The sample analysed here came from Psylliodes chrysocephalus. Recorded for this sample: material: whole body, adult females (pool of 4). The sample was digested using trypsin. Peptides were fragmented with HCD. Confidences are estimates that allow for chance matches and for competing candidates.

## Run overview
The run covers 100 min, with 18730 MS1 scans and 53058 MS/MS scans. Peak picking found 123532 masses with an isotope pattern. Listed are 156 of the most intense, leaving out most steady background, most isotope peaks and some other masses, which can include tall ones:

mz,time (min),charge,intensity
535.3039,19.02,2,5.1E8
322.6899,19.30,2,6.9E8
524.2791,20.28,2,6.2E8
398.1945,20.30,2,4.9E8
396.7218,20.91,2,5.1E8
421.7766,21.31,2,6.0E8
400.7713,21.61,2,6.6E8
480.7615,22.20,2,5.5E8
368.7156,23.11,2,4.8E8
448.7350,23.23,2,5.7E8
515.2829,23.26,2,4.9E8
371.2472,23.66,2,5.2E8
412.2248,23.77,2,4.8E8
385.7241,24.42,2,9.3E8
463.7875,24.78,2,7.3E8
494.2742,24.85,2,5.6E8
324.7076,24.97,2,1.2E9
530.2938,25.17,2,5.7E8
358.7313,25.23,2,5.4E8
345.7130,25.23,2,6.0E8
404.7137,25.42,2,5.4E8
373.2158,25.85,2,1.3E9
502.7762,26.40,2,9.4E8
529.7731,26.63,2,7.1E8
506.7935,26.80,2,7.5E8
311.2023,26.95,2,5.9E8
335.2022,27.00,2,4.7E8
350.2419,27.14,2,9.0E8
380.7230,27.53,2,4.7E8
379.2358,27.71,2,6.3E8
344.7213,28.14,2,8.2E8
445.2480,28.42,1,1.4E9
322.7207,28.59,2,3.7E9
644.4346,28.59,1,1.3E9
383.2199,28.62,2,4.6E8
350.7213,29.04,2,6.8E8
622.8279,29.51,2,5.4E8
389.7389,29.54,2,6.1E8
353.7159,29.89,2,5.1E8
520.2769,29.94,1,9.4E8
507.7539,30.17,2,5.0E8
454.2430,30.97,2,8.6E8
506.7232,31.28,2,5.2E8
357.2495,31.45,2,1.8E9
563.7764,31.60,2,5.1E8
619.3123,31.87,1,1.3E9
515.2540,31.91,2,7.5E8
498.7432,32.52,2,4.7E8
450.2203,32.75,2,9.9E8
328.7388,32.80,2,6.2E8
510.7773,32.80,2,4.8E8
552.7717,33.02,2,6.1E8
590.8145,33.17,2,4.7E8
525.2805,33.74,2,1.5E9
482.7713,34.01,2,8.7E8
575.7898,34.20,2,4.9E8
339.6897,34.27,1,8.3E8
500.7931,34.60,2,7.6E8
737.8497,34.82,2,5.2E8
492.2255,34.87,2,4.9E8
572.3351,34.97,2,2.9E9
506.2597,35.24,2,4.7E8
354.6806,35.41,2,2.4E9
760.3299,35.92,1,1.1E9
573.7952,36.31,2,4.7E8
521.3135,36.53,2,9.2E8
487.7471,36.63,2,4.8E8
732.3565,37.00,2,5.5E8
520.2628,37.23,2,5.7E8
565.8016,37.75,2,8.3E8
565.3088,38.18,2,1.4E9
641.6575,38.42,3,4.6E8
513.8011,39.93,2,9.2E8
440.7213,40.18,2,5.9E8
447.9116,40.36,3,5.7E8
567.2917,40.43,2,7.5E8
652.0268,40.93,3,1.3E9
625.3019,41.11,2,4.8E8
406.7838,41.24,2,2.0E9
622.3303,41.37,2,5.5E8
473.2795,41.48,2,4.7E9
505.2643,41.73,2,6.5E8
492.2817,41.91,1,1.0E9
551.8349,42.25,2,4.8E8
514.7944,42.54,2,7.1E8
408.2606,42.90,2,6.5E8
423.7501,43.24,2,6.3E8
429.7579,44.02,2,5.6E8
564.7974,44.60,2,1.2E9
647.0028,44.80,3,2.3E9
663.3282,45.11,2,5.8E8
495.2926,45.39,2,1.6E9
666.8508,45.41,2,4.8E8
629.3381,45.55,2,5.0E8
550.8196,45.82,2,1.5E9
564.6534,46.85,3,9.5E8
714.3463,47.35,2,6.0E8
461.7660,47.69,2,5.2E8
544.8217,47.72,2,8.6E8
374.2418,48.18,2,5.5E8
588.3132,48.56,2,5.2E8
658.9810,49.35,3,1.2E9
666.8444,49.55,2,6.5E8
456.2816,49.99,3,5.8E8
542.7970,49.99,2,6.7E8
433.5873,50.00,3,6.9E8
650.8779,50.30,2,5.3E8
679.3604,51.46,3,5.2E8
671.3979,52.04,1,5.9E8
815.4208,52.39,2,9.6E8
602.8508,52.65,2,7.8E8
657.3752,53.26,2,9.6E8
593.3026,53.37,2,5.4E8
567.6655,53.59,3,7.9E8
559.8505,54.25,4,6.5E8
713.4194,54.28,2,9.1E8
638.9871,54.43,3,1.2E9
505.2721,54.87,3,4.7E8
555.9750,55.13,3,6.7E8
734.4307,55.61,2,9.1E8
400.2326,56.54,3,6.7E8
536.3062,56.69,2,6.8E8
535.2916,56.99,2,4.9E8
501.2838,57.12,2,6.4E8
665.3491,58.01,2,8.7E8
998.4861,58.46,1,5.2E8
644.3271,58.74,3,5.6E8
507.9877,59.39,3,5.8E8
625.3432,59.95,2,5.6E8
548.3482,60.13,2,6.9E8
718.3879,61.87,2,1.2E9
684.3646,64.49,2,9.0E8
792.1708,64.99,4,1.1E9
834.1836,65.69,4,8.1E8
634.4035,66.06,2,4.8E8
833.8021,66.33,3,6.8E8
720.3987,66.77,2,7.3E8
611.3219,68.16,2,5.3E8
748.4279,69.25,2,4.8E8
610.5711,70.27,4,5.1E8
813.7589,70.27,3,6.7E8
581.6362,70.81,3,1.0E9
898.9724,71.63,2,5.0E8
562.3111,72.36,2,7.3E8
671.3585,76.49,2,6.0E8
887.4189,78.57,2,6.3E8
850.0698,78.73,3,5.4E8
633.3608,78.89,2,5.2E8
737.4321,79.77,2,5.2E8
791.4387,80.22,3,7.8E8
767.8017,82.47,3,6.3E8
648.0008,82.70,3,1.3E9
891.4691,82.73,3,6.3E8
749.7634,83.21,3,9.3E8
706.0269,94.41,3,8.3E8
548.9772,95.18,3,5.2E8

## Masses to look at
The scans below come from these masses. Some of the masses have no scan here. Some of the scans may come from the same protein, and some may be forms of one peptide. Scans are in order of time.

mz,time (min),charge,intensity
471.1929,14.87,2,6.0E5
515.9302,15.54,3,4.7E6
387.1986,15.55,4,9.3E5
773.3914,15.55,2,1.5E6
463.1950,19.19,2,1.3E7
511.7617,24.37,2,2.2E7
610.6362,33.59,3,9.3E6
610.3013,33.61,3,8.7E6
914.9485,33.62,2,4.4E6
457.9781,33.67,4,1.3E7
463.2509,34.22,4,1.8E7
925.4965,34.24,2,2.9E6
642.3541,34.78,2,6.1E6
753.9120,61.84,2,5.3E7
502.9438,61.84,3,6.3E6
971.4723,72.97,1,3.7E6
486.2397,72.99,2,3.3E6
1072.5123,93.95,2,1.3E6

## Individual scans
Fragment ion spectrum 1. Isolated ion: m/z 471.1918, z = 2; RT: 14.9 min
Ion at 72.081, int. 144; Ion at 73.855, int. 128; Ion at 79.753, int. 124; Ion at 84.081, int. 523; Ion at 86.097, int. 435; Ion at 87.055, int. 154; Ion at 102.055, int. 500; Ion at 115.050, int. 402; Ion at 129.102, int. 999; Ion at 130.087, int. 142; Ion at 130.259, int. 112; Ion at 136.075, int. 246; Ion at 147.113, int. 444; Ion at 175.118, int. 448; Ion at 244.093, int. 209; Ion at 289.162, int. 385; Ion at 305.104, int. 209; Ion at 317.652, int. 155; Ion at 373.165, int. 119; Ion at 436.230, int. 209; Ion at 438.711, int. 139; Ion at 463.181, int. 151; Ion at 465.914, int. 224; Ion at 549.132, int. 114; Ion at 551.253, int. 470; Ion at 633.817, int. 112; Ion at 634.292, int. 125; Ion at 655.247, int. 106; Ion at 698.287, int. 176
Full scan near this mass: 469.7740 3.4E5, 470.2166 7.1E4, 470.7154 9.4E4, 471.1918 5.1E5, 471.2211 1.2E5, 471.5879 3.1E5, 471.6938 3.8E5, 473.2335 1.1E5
Assignment: GGEM(+15.99)DFNR
Confidence: confident
Interpreted peaks:
a_2: 87.055
immonium E: 102.055
b_2: 115.050
y_1: 175.118
b_3: 244.093
y_2: 289.162
y_3: 436.230
y_4: 551.253
y_5-CH4SO: 634.292
y_5: 698.287

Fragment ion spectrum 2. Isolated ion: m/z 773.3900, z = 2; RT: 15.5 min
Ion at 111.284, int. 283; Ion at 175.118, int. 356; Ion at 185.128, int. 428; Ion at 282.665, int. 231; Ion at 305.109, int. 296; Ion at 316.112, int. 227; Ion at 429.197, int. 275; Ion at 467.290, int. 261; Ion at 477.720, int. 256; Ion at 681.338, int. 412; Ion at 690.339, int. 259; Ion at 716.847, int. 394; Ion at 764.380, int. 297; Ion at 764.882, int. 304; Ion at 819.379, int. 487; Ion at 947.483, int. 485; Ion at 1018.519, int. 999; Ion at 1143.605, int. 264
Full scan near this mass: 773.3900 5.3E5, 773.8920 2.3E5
Assignment: IAEDVAKEEEKER
Confidence: confident
Interpreted peaks:
y_1: 175.118
b_2: 185.128
int(AED): 316.112
b_4: 429.197
y_11 2+: 681.338
y_5: 690.339
y_12 2+: 716.847
precursor-H2O 2+: 764.380
precursor-NH3 2+: 764.882
y_6: 819.379
y_7: 947.483
y_8: 1018.519

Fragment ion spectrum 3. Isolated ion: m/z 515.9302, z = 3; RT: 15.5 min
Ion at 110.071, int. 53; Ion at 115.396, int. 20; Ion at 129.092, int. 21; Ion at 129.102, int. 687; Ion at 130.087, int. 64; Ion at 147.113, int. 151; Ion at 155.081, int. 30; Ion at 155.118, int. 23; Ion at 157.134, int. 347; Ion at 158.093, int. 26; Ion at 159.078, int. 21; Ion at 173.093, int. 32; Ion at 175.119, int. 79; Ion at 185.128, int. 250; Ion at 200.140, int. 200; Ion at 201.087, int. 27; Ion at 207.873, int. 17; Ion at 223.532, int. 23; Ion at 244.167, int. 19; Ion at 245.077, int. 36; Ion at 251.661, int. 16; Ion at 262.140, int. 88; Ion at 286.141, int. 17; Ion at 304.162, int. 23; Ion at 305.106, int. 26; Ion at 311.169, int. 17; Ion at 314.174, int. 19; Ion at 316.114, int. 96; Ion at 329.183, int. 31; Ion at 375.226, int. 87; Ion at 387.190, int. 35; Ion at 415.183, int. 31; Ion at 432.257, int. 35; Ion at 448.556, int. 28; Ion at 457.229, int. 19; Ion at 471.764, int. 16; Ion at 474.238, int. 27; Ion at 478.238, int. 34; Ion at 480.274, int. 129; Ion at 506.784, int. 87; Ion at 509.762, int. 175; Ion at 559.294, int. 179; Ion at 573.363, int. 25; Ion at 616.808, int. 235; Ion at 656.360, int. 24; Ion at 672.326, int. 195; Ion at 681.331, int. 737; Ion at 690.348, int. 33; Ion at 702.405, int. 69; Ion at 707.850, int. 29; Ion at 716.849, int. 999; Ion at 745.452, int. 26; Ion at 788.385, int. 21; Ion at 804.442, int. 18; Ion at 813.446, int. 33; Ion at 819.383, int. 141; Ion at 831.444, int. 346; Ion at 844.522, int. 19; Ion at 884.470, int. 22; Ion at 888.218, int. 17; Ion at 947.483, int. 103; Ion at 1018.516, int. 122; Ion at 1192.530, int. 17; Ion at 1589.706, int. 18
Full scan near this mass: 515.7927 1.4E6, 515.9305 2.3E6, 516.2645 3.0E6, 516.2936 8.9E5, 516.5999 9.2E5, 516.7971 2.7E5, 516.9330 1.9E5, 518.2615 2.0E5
The same neutral mass as scan 2, in a different charge state and at about the same time. Shared peaks include that scan's b_2, y_1, y_5, y_6, y_7, y_8, y_11 2+ and y_12 2+.
Assignment: IAEDVAKEEEKER
Confidence: confident
Interpreted peaks:
a_2: 157.134
y_1-NH3: 158.093
int(AE-CO): 173.093
y_1: 175.119
b_2: 185.128
int(AK): 200.140
int(AE): 201.087
int(ED): 245.077
int(DVA): 286.141
y_2: 304.162
int(AKE-H2O): 311.169
b_3: 314.174
int(AED): 316.114
int(AKE): 329.183
int(KEE): 387.190
int(AEDV): 415.183
y_3: 432.257
y_7 2+: 474.238
y_12 3+: 478.238
y_8 2+: 509.762
y_9 2+: 559.294
y_10 2+: 616.808
y_5-H2O: 672.326
y_11 2+: 681.331
y_5: 690.348
y_12-H2O 2+: 707.850
y_12 2+: 716.849
y_6: 819.383
y_7: 947.483
y_8: 1018.516

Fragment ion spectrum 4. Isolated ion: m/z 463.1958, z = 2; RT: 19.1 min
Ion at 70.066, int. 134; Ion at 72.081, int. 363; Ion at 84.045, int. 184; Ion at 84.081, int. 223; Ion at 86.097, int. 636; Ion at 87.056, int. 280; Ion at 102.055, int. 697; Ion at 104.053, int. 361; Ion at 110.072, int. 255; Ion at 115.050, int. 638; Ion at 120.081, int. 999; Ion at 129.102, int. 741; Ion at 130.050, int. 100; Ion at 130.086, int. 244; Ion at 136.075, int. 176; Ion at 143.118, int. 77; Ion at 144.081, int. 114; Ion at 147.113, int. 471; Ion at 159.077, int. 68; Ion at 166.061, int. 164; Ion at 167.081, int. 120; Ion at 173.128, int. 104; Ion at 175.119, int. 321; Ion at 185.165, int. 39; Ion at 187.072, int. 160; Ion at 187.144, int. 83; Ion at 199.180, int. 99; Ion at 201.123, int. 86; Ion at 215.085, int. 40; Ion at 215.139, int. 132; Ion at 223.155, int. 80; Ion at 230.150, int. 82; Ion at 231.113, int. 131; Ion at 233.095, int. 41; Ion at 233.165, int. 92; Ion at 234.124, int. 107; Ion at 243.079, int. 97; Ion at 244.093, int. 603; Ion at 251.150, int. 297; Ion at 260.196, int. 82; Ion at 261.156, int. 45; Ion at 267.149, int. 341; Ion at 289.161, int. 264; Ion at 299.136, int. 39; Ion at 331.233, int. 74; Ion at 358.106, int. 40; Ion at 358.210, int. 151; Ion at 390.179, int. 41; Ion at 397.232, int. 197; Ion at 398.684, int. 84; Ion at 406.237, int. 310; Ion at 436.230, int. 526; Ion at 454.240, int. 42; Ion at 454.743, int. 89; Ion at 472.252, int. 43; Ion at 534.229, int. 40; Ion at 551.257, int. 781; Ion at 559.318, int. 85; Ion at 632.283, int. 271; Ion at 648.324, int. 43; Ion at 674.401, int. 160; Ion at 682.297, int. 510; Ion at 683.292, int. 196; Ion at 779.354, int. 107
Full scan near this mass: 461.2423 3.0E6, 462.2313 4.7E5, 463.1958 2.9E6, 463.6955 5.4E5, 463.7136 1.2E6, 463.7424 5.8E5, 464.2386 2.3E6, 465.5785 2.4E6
Relative to scan 1, the neutral mass is about 15.99 Da lighter. The peaks in common include scan 1's b_2, b_3, y_1, y_2, y_3 and y_4. Shifted by that mass: scan 1's y_5 to 682.297.
Assignment: GGEMDFNR
Confidence: confident
Interpreted peaks:
immonium E-H2O: 84.045
a_2: 87.056
immonium E: 102.055
immonium M: 104.053
b_2: 115.050
immonium F: 120.081
y_1: 175.119
b_3: 244.093
y_2: 289.161
y_3: 436.230
y_4-NH3: 534.229
y_4: 551.257
y_5: 682.297
Further peaks fit a co-eluting peptide: FFC(+57.02)NPNK, charge 2, m/z 463.71; its peaks: y_1 147.113, y_2 261.156, y_3 358.210, y_4 472.252, y_5 632.283, y_6 779.354

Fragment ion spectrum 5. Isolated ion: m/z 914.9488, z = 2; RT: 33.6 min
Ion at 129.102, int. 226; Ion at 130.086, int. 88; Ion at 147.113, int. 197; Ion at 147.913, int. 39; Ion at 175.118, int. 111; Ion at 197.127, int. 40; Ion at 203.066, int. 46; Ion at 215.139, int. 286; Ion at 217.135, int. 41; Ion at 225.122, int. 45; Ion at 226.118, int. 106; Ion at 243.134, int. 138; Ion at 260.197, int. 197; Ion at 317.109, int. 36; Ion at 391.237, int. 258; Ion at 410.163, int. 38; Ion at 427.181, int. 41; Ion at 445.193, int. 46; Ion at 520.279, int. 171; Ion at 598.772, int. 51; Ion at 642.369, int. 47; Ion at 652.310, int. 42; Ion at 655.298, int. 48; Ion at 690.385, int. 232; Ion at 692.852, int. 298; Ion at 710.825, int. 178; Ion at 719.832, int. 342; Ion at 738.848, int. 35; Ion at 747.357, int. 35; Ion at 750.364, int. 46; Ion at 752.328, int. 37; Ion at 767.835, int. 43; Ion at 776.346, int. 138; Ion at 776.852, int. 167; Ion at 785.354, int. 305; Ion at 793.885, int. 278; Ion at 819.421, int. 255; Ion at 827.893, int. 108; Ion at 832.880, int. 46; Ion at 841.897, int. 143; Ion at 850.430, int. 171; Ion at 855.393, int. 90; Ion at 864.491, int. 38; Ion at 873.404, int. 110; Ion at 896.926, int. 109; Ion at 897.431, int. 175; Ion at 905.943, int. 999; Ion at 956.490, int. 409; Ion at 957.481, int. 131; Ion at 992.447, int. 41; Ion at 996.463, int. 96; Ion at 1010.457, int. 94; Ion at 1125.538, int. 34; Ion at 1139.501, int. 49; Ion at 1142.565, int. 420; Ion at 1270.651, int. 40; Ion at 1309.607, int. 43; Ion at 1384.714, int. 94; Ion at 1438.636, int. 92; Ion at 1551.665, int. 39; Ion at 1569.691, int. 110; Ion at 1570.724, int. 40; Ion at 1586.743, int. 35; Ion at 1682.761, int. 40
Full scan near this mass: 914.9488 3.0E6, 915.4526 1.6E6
Assignment: ELSDNKWHEGIEMIK
Confidence: confident
Interpreted peaks:
y_1-H2O: 129.102
y_1-NH3: 130.086
y_1: 147.113
int(SD): 203.066
a_2: 215.139
b_2-H2O: 225.122
b_2: 243.134
y_2: 260.197
int(SDN): 317.109
y_3: 391.237
b_4-H2O: 427.181
b_4: 445.193
y_4: 520.279
b_10 2+: 598.772
y_6: 690.385
y_11 2+: 692.852
b_12-H2O 2+: 710.825
b_12 2+: 719.832
y_12 2+: 750.364
b_13-H2O 2+: 776.346
b_13-NH3 2+: 776.852
b_13 2+: 785.354
y_13 2+: 793.885
y_7: 819.421
b_14-H2O 2+: 832.880
b_14 2+: 841.897
y_14 2+: 850.430
b_7-H2O: 855.393
b_7: 873.404
precursor-H2O 2+: 905.943
y_8: 956.490
b_8-H2O: 992.447
b_8: 1010.457
y_9-NH3: 1125.538
b_9: 1139.501
y_9: 1142.565
y_10: 1270.651
b_11: 1309.607
y_11: 1384.714
b_12: 1438.636
b_13-H2O: 1551.665
b_13: 1569.691
y_13: 1586.743
b_14: 1682.761

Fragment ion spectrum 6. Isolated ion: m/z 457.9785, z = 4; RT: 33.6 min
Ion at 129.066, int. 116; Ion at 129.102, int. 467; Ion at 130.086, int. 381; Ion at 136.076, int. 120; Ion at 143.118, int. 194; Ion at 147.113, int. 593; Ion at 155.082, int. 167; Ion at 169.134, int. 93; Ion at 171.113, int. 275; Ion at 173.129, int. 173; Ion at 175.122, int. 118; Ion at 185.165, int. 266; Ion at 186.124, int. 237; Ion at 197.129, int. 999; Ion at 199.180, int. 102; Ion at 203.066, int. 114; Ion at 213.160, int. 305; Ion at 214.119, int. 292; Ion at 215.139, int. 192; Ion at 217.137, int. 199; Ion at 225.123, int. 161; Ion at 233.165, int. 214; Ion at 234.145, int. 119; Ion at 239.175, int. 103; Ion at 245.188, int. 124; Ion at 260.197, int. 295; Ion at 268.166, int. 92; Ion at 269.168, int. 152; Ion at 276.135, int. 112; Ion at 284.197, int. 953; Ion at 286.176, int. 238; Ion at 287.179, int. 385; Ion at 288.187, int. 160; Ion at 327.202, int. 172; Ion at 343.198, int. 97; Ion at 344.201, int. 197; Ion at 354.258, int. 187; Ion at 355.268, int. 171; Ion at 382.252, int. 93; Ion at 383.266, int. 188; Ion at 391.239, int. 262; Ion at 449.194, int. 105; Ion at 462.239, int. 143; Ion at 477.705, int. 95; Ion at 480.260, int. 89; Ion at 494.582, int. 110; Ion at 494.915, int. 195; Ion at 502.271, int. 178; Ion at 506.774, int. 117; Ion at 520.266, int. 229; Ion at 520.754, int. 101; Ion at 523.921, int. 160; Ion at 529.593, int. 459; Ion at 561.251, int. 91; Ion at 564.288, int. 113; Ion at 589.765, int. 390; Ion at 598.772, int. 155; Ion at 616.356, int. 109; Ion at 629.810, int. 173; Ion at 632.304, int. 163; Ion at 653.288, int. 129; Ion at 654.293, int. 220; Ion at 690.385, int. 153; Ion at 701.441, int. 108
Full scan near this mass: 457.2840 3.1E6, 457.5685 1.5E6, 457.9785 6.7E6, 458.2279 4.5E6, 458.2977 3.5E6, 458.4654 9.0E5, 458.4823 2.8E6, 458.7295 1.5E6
The same neutral mass as scan 5, at another charge and at about the same time. The peaks in common include scan 5's b_10 2+, y_1, y_2, y_3 and y_6.
Assignment: ELSDNKWHEGIEMIK
Confidence: confident
Interpreted peaks:
y_1-H2O: 129.102
y_1-NH3: 130.086
y_1: 147.113
a_2: 215.139
b_2-H2O: 225.123
y_2: 260.197
y_3: 391.239
y_11 3+: 462.239
y_4-H2O: 502.271
y_13 3+: 529.593
b_9-H2O 2+: 561.251
b_10-H2O 2+: 589.765
b_10 2+: 598.772
y_6: 690.385

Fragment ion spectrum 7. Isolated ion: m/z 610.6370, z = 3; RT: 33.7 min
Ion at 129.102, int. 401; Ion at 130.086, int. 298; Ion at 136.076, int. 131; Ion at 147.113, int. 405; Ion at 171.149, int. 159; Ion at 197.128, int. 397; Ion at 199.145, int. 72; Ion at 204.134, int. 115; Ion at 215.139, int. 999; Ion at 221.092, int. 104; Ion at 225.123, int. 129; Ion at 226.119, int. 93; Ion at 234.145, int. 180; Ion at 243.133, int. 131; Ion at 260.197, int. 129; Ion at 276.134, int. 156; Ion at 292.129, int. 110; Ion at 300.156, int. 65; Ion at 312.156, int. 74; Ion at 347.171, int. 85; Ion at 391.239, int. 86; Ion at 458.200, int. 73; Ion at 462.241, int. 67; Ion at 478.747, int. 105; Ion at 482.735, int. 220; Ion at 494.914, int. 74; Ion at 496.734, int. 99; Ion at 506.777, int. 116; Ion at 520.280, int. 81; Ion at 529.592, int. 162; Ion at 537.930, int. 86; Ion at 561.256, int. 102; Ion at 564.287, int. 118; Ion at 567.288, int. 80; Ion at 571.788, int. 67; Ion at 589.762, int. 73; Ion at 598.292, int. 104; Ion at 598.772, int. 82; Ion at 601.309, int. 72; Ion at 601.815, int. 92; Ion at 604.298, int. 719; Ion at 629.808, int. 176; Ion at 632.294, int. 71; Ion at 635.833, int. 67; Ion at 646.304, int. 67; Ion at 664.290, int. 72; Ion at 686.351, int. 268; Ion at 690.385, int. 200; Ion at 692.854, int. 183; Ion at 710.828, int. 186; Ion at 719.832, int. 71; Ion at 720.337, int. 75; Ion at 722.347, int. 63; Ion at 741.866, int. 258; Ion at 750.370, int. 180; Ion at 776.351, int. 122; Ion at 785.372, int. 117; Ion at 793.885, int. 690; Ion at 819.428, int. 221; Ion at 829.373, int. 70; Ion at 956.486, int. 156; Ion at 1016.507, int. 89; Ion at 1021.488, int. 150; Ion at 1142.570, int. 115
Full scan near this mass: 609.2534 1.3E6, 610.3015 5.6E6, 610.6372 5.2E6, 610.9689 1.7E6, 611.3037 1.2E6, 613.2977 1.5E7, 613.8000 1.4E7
Assignment: ELSDNKWHEGIEMIK with an M+1 precursor
Confidence: confident
Interpreted peaks:
y_1-H2O: 129.102
y_1-NH3: 130.086
y_1: 147.113
a_2: 215.139
b_2-H2O: 225.123
b_2: 243.133
y_2: 260.197
int(EGI): 300.156
b_3-H2O: 312.156
y_3: 391.239
y_8 2+: 478.747
b_8-H2O 2+: 496.734
y_4: 520.280
y_13 3+: 529.592
b_9-H2O 2+: 561.256
y_14 3+: 567.288
y_9 2+: 571.788
b_10-H2O 2+: 589.762
b_10 2+: 598.772
precursor-H2O 3+: 604.298
y_10 2+: 635.833
b_11-H2O 2+: 646.304
y_6: 690.385
y_11 2+: 692.854
b_12-H2O 2+: 710.828
b_12 2+: 719.832
b_12 2+ M+1: 720.337
y_12 2+: 750.370
b_13-H2O 2+: 776.351
y_13-NH3 2+: 785.372
y_13 2+: 793.885
y_7: 819.428
y_8: 956.486
y_9: 1142.570

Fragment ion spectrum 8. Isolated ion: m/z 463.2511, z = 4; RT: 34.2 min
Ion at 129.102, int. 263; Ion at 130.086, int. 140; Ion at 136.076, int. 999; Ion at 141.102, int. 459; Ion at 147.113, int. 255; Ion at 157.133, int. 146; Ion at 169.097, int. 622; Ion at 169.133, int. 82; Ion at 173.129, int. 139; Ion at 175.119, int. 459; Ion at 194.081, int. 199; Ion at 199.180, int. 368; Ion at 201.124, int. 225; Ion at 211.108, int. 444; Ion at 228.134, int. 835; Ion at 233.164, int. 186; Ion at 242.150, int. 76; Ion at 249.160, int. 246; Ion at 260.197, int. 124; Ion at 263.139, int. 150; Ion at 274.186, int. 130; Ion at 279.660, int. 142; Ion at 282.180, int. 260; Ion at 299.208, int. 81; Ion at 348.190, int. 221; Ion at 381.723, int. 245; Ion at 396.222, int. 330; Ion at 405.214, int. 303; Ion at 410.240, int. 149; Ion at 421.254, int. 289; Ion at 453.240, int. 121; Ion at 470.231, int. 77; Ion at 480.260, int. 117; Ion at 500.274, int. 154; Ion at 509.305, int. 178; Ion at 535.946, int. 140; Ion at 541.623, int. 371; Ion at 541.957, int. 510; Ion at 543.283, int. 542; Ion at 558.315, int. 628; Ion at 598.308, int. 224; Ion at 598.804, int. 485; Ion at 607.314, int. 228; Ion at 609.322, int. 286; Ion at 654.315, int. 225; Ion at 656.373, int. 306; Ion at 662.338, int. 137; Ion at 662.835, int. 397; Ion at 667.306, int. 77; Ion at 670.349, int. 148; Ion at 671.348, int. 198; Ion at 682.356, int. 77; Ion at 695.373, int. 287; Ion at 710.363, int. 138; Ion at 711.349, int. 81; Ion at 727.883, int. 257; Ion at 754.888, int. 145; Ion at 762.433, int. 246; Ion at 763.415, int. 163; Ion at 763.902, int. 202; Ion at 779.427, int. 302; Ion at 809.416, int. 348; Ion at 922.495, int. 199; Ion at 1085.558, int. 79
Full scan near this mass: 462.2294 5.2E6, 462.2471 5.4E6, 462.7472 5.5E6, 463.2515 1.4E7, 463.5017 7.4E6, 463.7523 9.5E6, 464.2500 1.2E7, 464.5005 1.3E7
Assignment: VQPALQQYINHHFVR
Confidence: confident
Interpreted peaks:
immonium Y: 136.076
int(PA-CO): 141.102
int(PA): 169.097
y_1: 175.119
b_2-NH3: 211.108
b_2: 228.134
int(LQ): 242.150
y_2: 274.186
y_4 2+: 279.660
int(PAL): 282.180
y_5 2+: 348.190
b_4: 396.222
y_6 2+: 405.214
int(QPAL): 410.240
y_3: 421.254
y_7-NH3 2+: 453.240
b_5: 509.305
y_13 3+: 541.623
y_13 3+ M+1: 541.957
y_8 2+: 543.283
y_4: 558.315
y_9-NH3 2+: 598.804
y_9 2+: 607.314
y_10-NH3 2+: 662.835
y_10 2+: 671.348
y_5: 695.373
y_11 2+: 727.883
y_12-NH3 2+: 754.888
y_6: 809.416
y_7: 922.495
y_8: 1085.558

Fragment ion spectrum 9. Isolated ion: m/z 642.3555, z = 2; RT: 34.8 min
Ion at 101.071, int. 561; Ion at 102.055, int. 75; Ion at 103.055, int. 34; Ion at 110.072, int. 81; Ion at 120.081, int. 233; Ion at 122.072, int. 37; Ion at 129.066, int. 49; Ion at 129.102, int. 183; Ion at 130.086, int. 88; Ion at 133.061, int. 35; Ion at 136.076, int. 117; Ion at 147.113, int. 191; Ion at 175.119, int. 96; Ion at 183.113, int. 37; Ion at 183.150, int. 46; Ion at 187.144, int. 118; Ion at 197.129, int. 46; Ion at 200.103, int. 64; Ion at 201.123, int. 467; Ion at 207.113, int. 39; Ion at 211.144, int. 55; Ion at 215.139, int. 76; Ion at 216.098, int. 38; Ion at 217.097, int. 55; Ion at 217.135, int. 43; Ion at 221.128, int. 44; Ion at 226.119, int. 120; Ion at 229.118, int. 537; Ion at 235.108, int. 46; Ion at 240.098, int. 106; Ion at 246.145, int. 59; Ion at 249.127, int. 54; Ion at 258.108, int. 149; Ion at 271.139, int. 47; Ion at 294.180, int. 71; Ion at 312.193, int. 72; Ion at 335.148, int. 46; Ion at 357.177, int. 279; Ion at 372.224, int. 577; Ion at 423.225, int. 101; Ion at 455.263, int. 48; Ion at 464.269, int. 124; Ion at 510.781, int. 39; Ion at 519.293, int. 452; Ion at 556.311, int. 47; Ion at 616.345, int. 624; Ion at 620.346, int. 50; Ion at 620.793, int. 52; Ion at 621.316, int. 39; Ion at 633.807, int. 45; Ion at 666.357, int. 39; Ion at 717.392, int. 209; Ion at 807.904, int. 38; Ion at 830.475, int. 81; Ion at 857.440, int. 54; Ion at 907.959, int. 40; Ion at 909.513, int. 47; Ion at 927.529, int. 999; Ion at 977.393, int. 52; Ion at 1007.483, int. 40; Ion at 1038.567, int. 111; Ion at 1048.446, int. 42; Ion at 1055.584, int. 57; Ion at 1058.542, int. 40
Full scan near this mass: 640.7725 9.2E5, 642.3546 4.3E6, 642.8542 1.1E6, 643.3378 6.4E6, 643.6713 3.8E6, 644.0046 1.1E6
Assignment: VEQPLTPFPQK
Confidence: confident
Interpreted peaks:
immonium Q: 101.071
immonium E: 102.055
immonium F: 120.081
y_1-H2O: 129.102
y_1-NH3: 130.086
y_1: 147.113
int(PL-CO): 183.150
int(LT-CO): 187.144
int(LT-H2O): 197.129
a_2: 201.123
int(PL): 211.144
int(LT): 215.139
int(QP): 226.119
b_2: 229.118
int(EQ-H2O): 240.098
int(EQ): 258.108
int(PLT-H2O): 294.180
int(PLT): 312.193
b_3: 357.177
y_3: 372.224
y_8-H2O 2+: 455.263
y_8 2+: 464.269
y_4: 519.293
int(PLTPF): 556.311
y_5: 616.345
y_6: 717.392
y_7: 830.475
y_8-H2O: 909.513
y_8: 927.529
y_9-NH3: 1038.567
y_9: 1055.584

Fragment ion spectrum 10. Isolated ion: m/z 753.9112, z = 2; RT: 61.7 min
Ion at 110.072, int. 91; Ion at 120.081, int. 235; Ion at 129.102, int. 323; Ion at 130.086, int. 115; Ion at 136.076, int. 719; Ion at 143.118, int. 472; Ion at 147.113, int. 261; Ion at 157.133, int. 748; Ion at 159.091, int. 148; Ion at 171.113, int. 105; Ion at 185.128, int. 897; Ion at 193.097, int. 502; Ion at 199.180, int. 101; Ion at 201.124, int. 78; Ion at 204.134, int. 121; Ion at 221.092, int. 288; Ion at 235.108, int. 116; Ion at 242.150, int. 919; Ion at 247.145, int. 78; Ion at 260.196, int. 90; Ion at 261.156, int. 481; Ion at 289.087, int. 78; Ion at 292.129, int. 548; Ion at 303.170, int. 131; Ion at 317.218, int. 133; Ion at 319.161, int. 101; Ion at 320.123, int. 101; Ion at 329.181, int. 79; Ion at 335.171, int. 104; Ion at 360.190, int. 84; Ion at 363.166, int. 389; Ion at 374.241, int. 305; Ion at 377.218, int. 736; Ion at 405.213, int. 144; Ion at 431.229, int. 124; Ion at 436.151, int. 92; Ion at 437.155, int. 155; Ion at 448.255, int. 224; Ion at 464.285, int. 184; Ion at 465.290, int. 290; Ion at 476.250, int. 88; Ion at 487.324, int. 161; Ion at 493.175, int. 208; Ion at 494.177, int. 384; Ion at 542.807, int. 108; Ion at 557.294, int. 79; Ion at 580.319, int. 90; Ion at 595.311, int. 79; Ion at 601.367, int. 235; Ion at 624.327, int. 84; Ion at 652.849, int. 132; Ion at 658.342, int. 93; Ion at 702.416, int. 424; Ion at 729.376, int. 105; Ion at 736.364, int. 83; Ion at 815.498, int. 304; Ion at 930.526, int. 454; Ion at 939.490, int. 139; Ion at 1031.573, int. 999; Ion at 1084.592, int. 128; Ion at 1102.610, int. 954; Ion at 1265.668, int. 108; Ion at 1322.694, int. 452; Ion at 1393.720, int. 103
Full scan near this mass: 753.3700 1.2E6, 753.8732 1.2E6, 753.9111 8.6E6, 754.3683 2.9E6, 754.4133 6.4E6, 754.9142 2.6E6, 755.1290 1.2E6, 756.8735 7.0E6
Assignment: LAGYATDLTNLLNK
Confidence: confident
Interpreted peaks:
y_1-H2O: 129.102
y_1-NH3: 130.086
immonium Y: 136.076
y_1: 147.113
a_2: 157.133
b_2: 185.128
int(GY-CO): 193.097
int(GY): 221.092
int(YA): 235.108
b_3: 242.150
y_2: 261.156
int(AGY): 292.129
int(LTN): 329.181
int(AGYA): 363.166
y_3: 374.241
a_4: 377.218
b_4: 405.213
a_5: 448.255
b_5: 476.250
y_4: 487.324
y_10-H2O 2+: 542.807
y_5: 601.367
y_12-H2O 2+: 652.849
y_6: 702.416
y_7: 815.498
y_8: 930.526
y_9: 1031.573
y_10-H2O: 1084.592
y_10: 1102.610
y_11: 1265.668
y_12: 1322.694
y_13: 1393.720

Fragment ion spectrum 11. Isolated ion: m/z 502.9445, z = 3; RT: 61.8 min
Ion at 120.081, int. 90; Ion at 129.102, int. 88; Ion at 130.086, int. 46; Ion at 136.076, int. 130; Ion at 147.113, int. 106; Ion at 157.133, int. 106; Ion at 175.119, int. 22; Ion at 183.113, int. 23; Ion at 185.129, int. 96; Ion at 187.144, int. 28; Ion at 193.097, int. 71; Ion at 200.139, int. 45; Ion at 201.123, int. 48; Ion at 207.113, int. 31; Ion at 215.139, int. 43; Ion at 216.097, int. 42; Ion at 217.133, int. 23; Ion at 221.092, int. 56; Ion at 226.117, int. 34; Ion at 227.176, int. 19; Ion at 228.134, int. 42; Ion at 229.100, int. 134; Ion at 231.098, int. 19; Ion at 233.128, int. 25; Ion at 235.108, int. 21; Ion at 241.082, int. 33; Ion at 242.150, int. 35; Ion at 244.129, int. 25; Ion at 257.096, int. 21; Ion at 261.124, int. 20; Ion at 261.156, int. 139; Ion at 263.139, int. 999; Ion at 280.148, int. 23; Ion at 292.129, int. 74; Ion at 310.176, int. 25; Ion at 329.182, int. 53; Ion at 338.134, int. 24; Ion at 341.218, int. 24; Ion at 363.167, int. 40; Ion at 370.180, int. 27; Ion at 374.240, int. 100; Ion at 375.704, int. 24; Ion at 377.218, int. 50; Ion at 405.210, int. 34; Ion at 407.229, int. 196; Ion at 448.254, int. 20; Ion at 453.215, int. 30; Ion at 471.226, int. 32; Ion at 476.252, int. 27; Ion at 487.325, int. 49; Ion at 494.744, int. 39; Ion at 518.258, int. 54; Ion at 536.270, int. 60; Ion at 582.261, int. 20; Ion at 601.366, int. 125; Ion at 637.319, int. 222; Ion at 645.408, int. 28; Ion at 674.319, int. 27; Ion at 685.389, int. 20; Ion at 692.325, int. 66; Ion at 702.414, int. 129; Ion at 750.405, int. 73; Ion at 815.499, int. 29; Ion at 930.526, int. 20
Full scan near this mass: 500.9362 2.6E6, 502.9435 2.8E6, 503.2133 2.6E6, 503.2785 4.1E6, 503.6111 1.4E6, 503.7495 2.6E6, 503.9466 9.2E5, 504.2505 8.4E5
The same neutral mass as scan 10, at another charge and at about the same time. Shared peaks include scan 10's y_1, y_2, y_3, y_4, y_5, y_6, y_7 and y_8.
Assignment: LAGYATDLTNLLNK
Confidence: confident
Interpreted peaks:
y_1-H2O: 129.102
y_1-NH3: 130.086
immonium Y: 136.076
y_1: 147.113
a_2: 157.133
b_2: 185.129
b_3: 242.150
y_2-NH3: 244.129
y_2: 261.156
int(AGY): 292.129
int(LTN): 329.182
int(NLL): 341.218
int(AGYA): 363.167
y_3: 374.240
a_4: 377.218
b_4: 405.210
a_5: 448.254
b_5: 476.252
y_4: 487.325
y_5: 601.366
b_7-H2O: 674.319
y_6-NH3: 685.389
b_7: 692.325
y_6: 702.414
y_7: 815.499
y_8: 930.526

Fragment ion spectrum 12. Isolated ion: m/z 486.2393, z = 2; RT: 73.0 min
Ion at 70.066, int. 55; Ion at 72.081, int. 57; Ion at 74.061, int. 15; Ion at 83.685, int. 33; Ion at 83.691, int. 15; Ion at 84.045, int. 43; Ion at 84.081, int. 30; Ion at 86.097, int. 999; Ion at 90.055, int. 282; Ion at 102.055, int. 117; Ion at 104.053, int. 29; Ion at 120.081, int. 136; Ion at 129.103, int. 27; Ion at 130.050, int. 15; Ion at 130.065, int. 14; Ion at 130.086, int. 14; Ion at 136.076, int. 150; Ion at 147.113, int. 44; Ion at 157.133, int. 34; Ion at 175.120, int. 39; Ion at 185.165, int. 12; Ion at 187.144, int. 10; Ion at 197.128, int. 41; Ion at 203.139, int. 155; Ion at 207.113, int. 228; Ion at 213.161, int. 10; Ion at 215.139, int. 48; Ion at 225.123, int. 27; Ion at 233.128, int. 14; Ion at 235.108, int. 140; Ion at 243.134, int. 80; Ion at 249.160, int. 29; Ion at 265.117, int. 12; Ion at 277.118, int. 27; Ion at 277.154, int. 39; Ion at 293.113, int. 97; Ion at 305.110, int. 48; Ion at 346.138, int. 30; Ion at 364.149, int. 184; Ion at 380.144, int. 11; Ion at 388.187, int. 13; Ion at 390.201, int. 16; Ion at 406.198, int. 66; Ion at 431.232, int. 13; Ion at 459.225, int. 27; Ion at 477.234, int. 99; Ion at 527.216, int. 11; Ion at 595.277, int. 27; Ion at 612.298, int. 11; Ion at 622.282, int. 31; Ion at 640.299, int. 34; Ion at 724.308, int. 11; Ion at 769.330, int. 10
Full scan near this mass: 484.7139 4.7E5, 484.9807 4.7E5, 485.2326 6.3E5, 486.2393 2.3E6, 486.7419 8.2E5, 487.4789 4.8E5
Assignment: SFELYELA
Confidence: confident
Interpreted peaks:
immonium E-H2O: 84.045
immonium L/I: 86.097
y_1: 90.055
immonium E: 102.055
immonium F: 120.081
immonium Y: 136.076
y_2: 203.139
a_2: 207.113
int(EL-CO): 215.139
int(EL-H2O): 225.123
b_2: 235.108
int(EL): 243.134
int(LY-CO): 249.160
int(YE-CO): 265.117
int(FE): 277.118
int(LY): 277.154
int(YE): 293.113
b_3-H2O: 346.138
b_3: 364.149
int(ELY-H2O): 388.187
int(FEL): 390.201
int(ELY): 406.198
b_4-H2O: 459.225
b_4: 477.234
b_5-H2O: 622.282
b_5: 640.299

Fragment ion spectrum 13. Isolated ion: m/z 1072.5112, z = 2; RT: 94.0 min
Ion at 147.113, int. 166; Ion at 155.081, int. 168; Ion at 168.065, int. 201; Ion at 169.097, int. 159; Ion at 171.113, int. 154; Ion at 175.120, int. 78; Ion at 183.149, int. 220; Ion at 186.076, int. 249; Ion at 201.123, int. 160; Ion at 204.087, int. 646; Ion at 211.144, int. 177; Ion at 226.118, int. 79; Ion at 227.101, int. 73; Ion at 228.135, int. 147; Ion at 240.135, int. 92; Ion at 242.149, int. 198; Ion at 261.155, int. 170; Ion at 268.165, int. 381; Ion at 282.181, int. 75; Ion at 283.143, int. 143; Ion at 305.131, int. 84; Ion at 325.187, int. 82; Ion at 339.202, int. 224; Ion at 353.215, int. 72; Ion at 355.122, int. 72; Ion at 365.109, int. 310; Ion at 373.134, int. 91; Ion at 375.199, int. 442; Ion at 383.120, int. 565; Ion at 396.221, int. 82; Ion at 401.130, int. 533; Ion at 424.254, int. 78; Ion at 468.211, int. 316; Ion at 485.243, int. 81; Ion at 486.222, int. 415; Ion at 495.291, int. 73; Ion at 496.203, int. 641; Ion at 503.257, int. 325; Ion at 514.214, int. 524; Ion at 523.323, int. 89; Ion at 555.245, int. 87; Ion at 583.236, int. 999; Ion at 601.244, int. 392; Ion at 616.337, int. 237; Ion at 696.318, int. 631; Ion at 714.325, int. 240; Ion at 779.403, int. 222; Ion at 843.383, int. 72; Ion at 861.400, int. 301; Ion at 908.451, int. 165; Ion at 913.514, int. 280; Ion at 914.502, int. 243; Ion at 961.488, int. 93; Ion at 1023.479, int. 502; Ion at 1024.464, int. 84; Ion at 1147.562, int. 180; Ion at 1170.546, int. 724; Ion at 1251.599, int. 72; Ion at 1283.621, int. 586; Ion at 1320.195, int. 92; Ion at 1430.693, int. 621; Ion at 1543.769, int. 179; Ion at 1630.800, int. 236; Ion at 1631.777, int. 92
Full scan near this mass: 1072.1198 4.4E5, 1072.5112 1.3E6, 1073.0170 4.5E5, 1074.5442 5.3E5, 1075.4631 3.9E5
Assignment: (-17.03)-QDSSLSLFLFDEYLQNNK
Confidence: confident
Interpreted peaks:
y_1: 147.113
int(SL): 201.123
int(LQ): 242.149
y_2: 261.155
a_4: 373.134
y_3: 375.199
b_4-H2O: 383.120
b_4: 401.130
y_4-H2O: 485.243
y_4-NH3: 486.222
b_5-H2O: 496.203
y_4: 503.257
b_5: 514.214
b_6-H2O: 583.236
b_6: 601.244
y_5: 616.337
b_7-H2O: 696.318
b_7: 714.325
y_6: 779.403
b_8-H2O: 843.383
b_8: 861.400
y_7: 908.451
y_8: 1023.479
y_9: 1170.546
y_10: 1283.621
y_11: 1430.693
y_12: 1543.769
y_13: 1630.800

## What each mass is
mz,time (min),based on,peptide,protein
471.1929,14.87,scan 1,GGEM(+15.99)DFNR,Ferritin (A0A9P0CJ53)
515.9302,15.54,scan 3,IAEDVAKEEEKER,Ferritin (A0A9P0CJ53)
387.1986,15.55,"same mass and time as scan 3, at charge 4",IAEDVAKEEEKER,Ferritin (A0A9P0CJ53)
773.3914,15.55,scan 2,IAEDVAKEEEKER,Ferritin (A0A9P0CJ53)
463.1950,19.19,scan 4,GGEMDFNR,Ferritin (A0A9P0CJ53)
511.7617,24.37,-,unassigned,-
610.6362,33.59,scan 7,ELSDNKWHEGIEMIK with an M+1 precursor,Ferritin (A0A9P0CJ53)
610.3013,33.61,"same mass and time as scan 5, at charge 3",ELSDNKWHEGIEMIK,Ferritin (A0A9P0CJ53)
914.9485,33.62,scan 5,ELSDNKWHEGIEMIK,Ferritin (A0A9P0CJ53)
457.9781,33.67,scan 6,ELSDNKWHEGIEMIK,Ferritin (A0A9P0CJ53)
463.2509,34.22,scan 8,VQPALQQYINHHFVR,Ferritin (A0A9P0CJ53)
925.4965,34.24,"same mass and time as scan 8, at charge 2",VQPALQQYINHHFVR,Ferritin (A0A9P0CJ53)
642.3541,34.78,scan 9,VEQPLTPFPQK,Uncharacterized protein (A0A9P0DC30)
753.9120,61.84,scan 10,LAGYATDLTNLLNK,Ferritin (A0A9P0CJ53)
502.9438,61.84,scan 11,LAGYATDLTNLLNK,Ferritin (A0A9P0CJ53)
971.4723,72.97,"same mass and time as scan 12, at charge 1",SFELYELA,Ferritin (A0A9P0CJ53)
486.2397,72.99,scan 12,SFELYELA,Ferritin (A0A9P0CJ53)
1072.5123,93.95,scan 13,(-17.03)-QDSSLSLFLFDEYLQNNK,Ferritin (A0A9P0CJ53)

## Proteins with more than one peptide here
- Scans 1, 2, 3, 4, 5, 6, 7, 8, 10, 11, 12 and 13: 7 peptides of Ferritin (PSYICH_LOCUS2826, A0A9P0CJ53). These scans cover residues 52-66, 93-107, 113-141 and 195-226 of its 228 residues.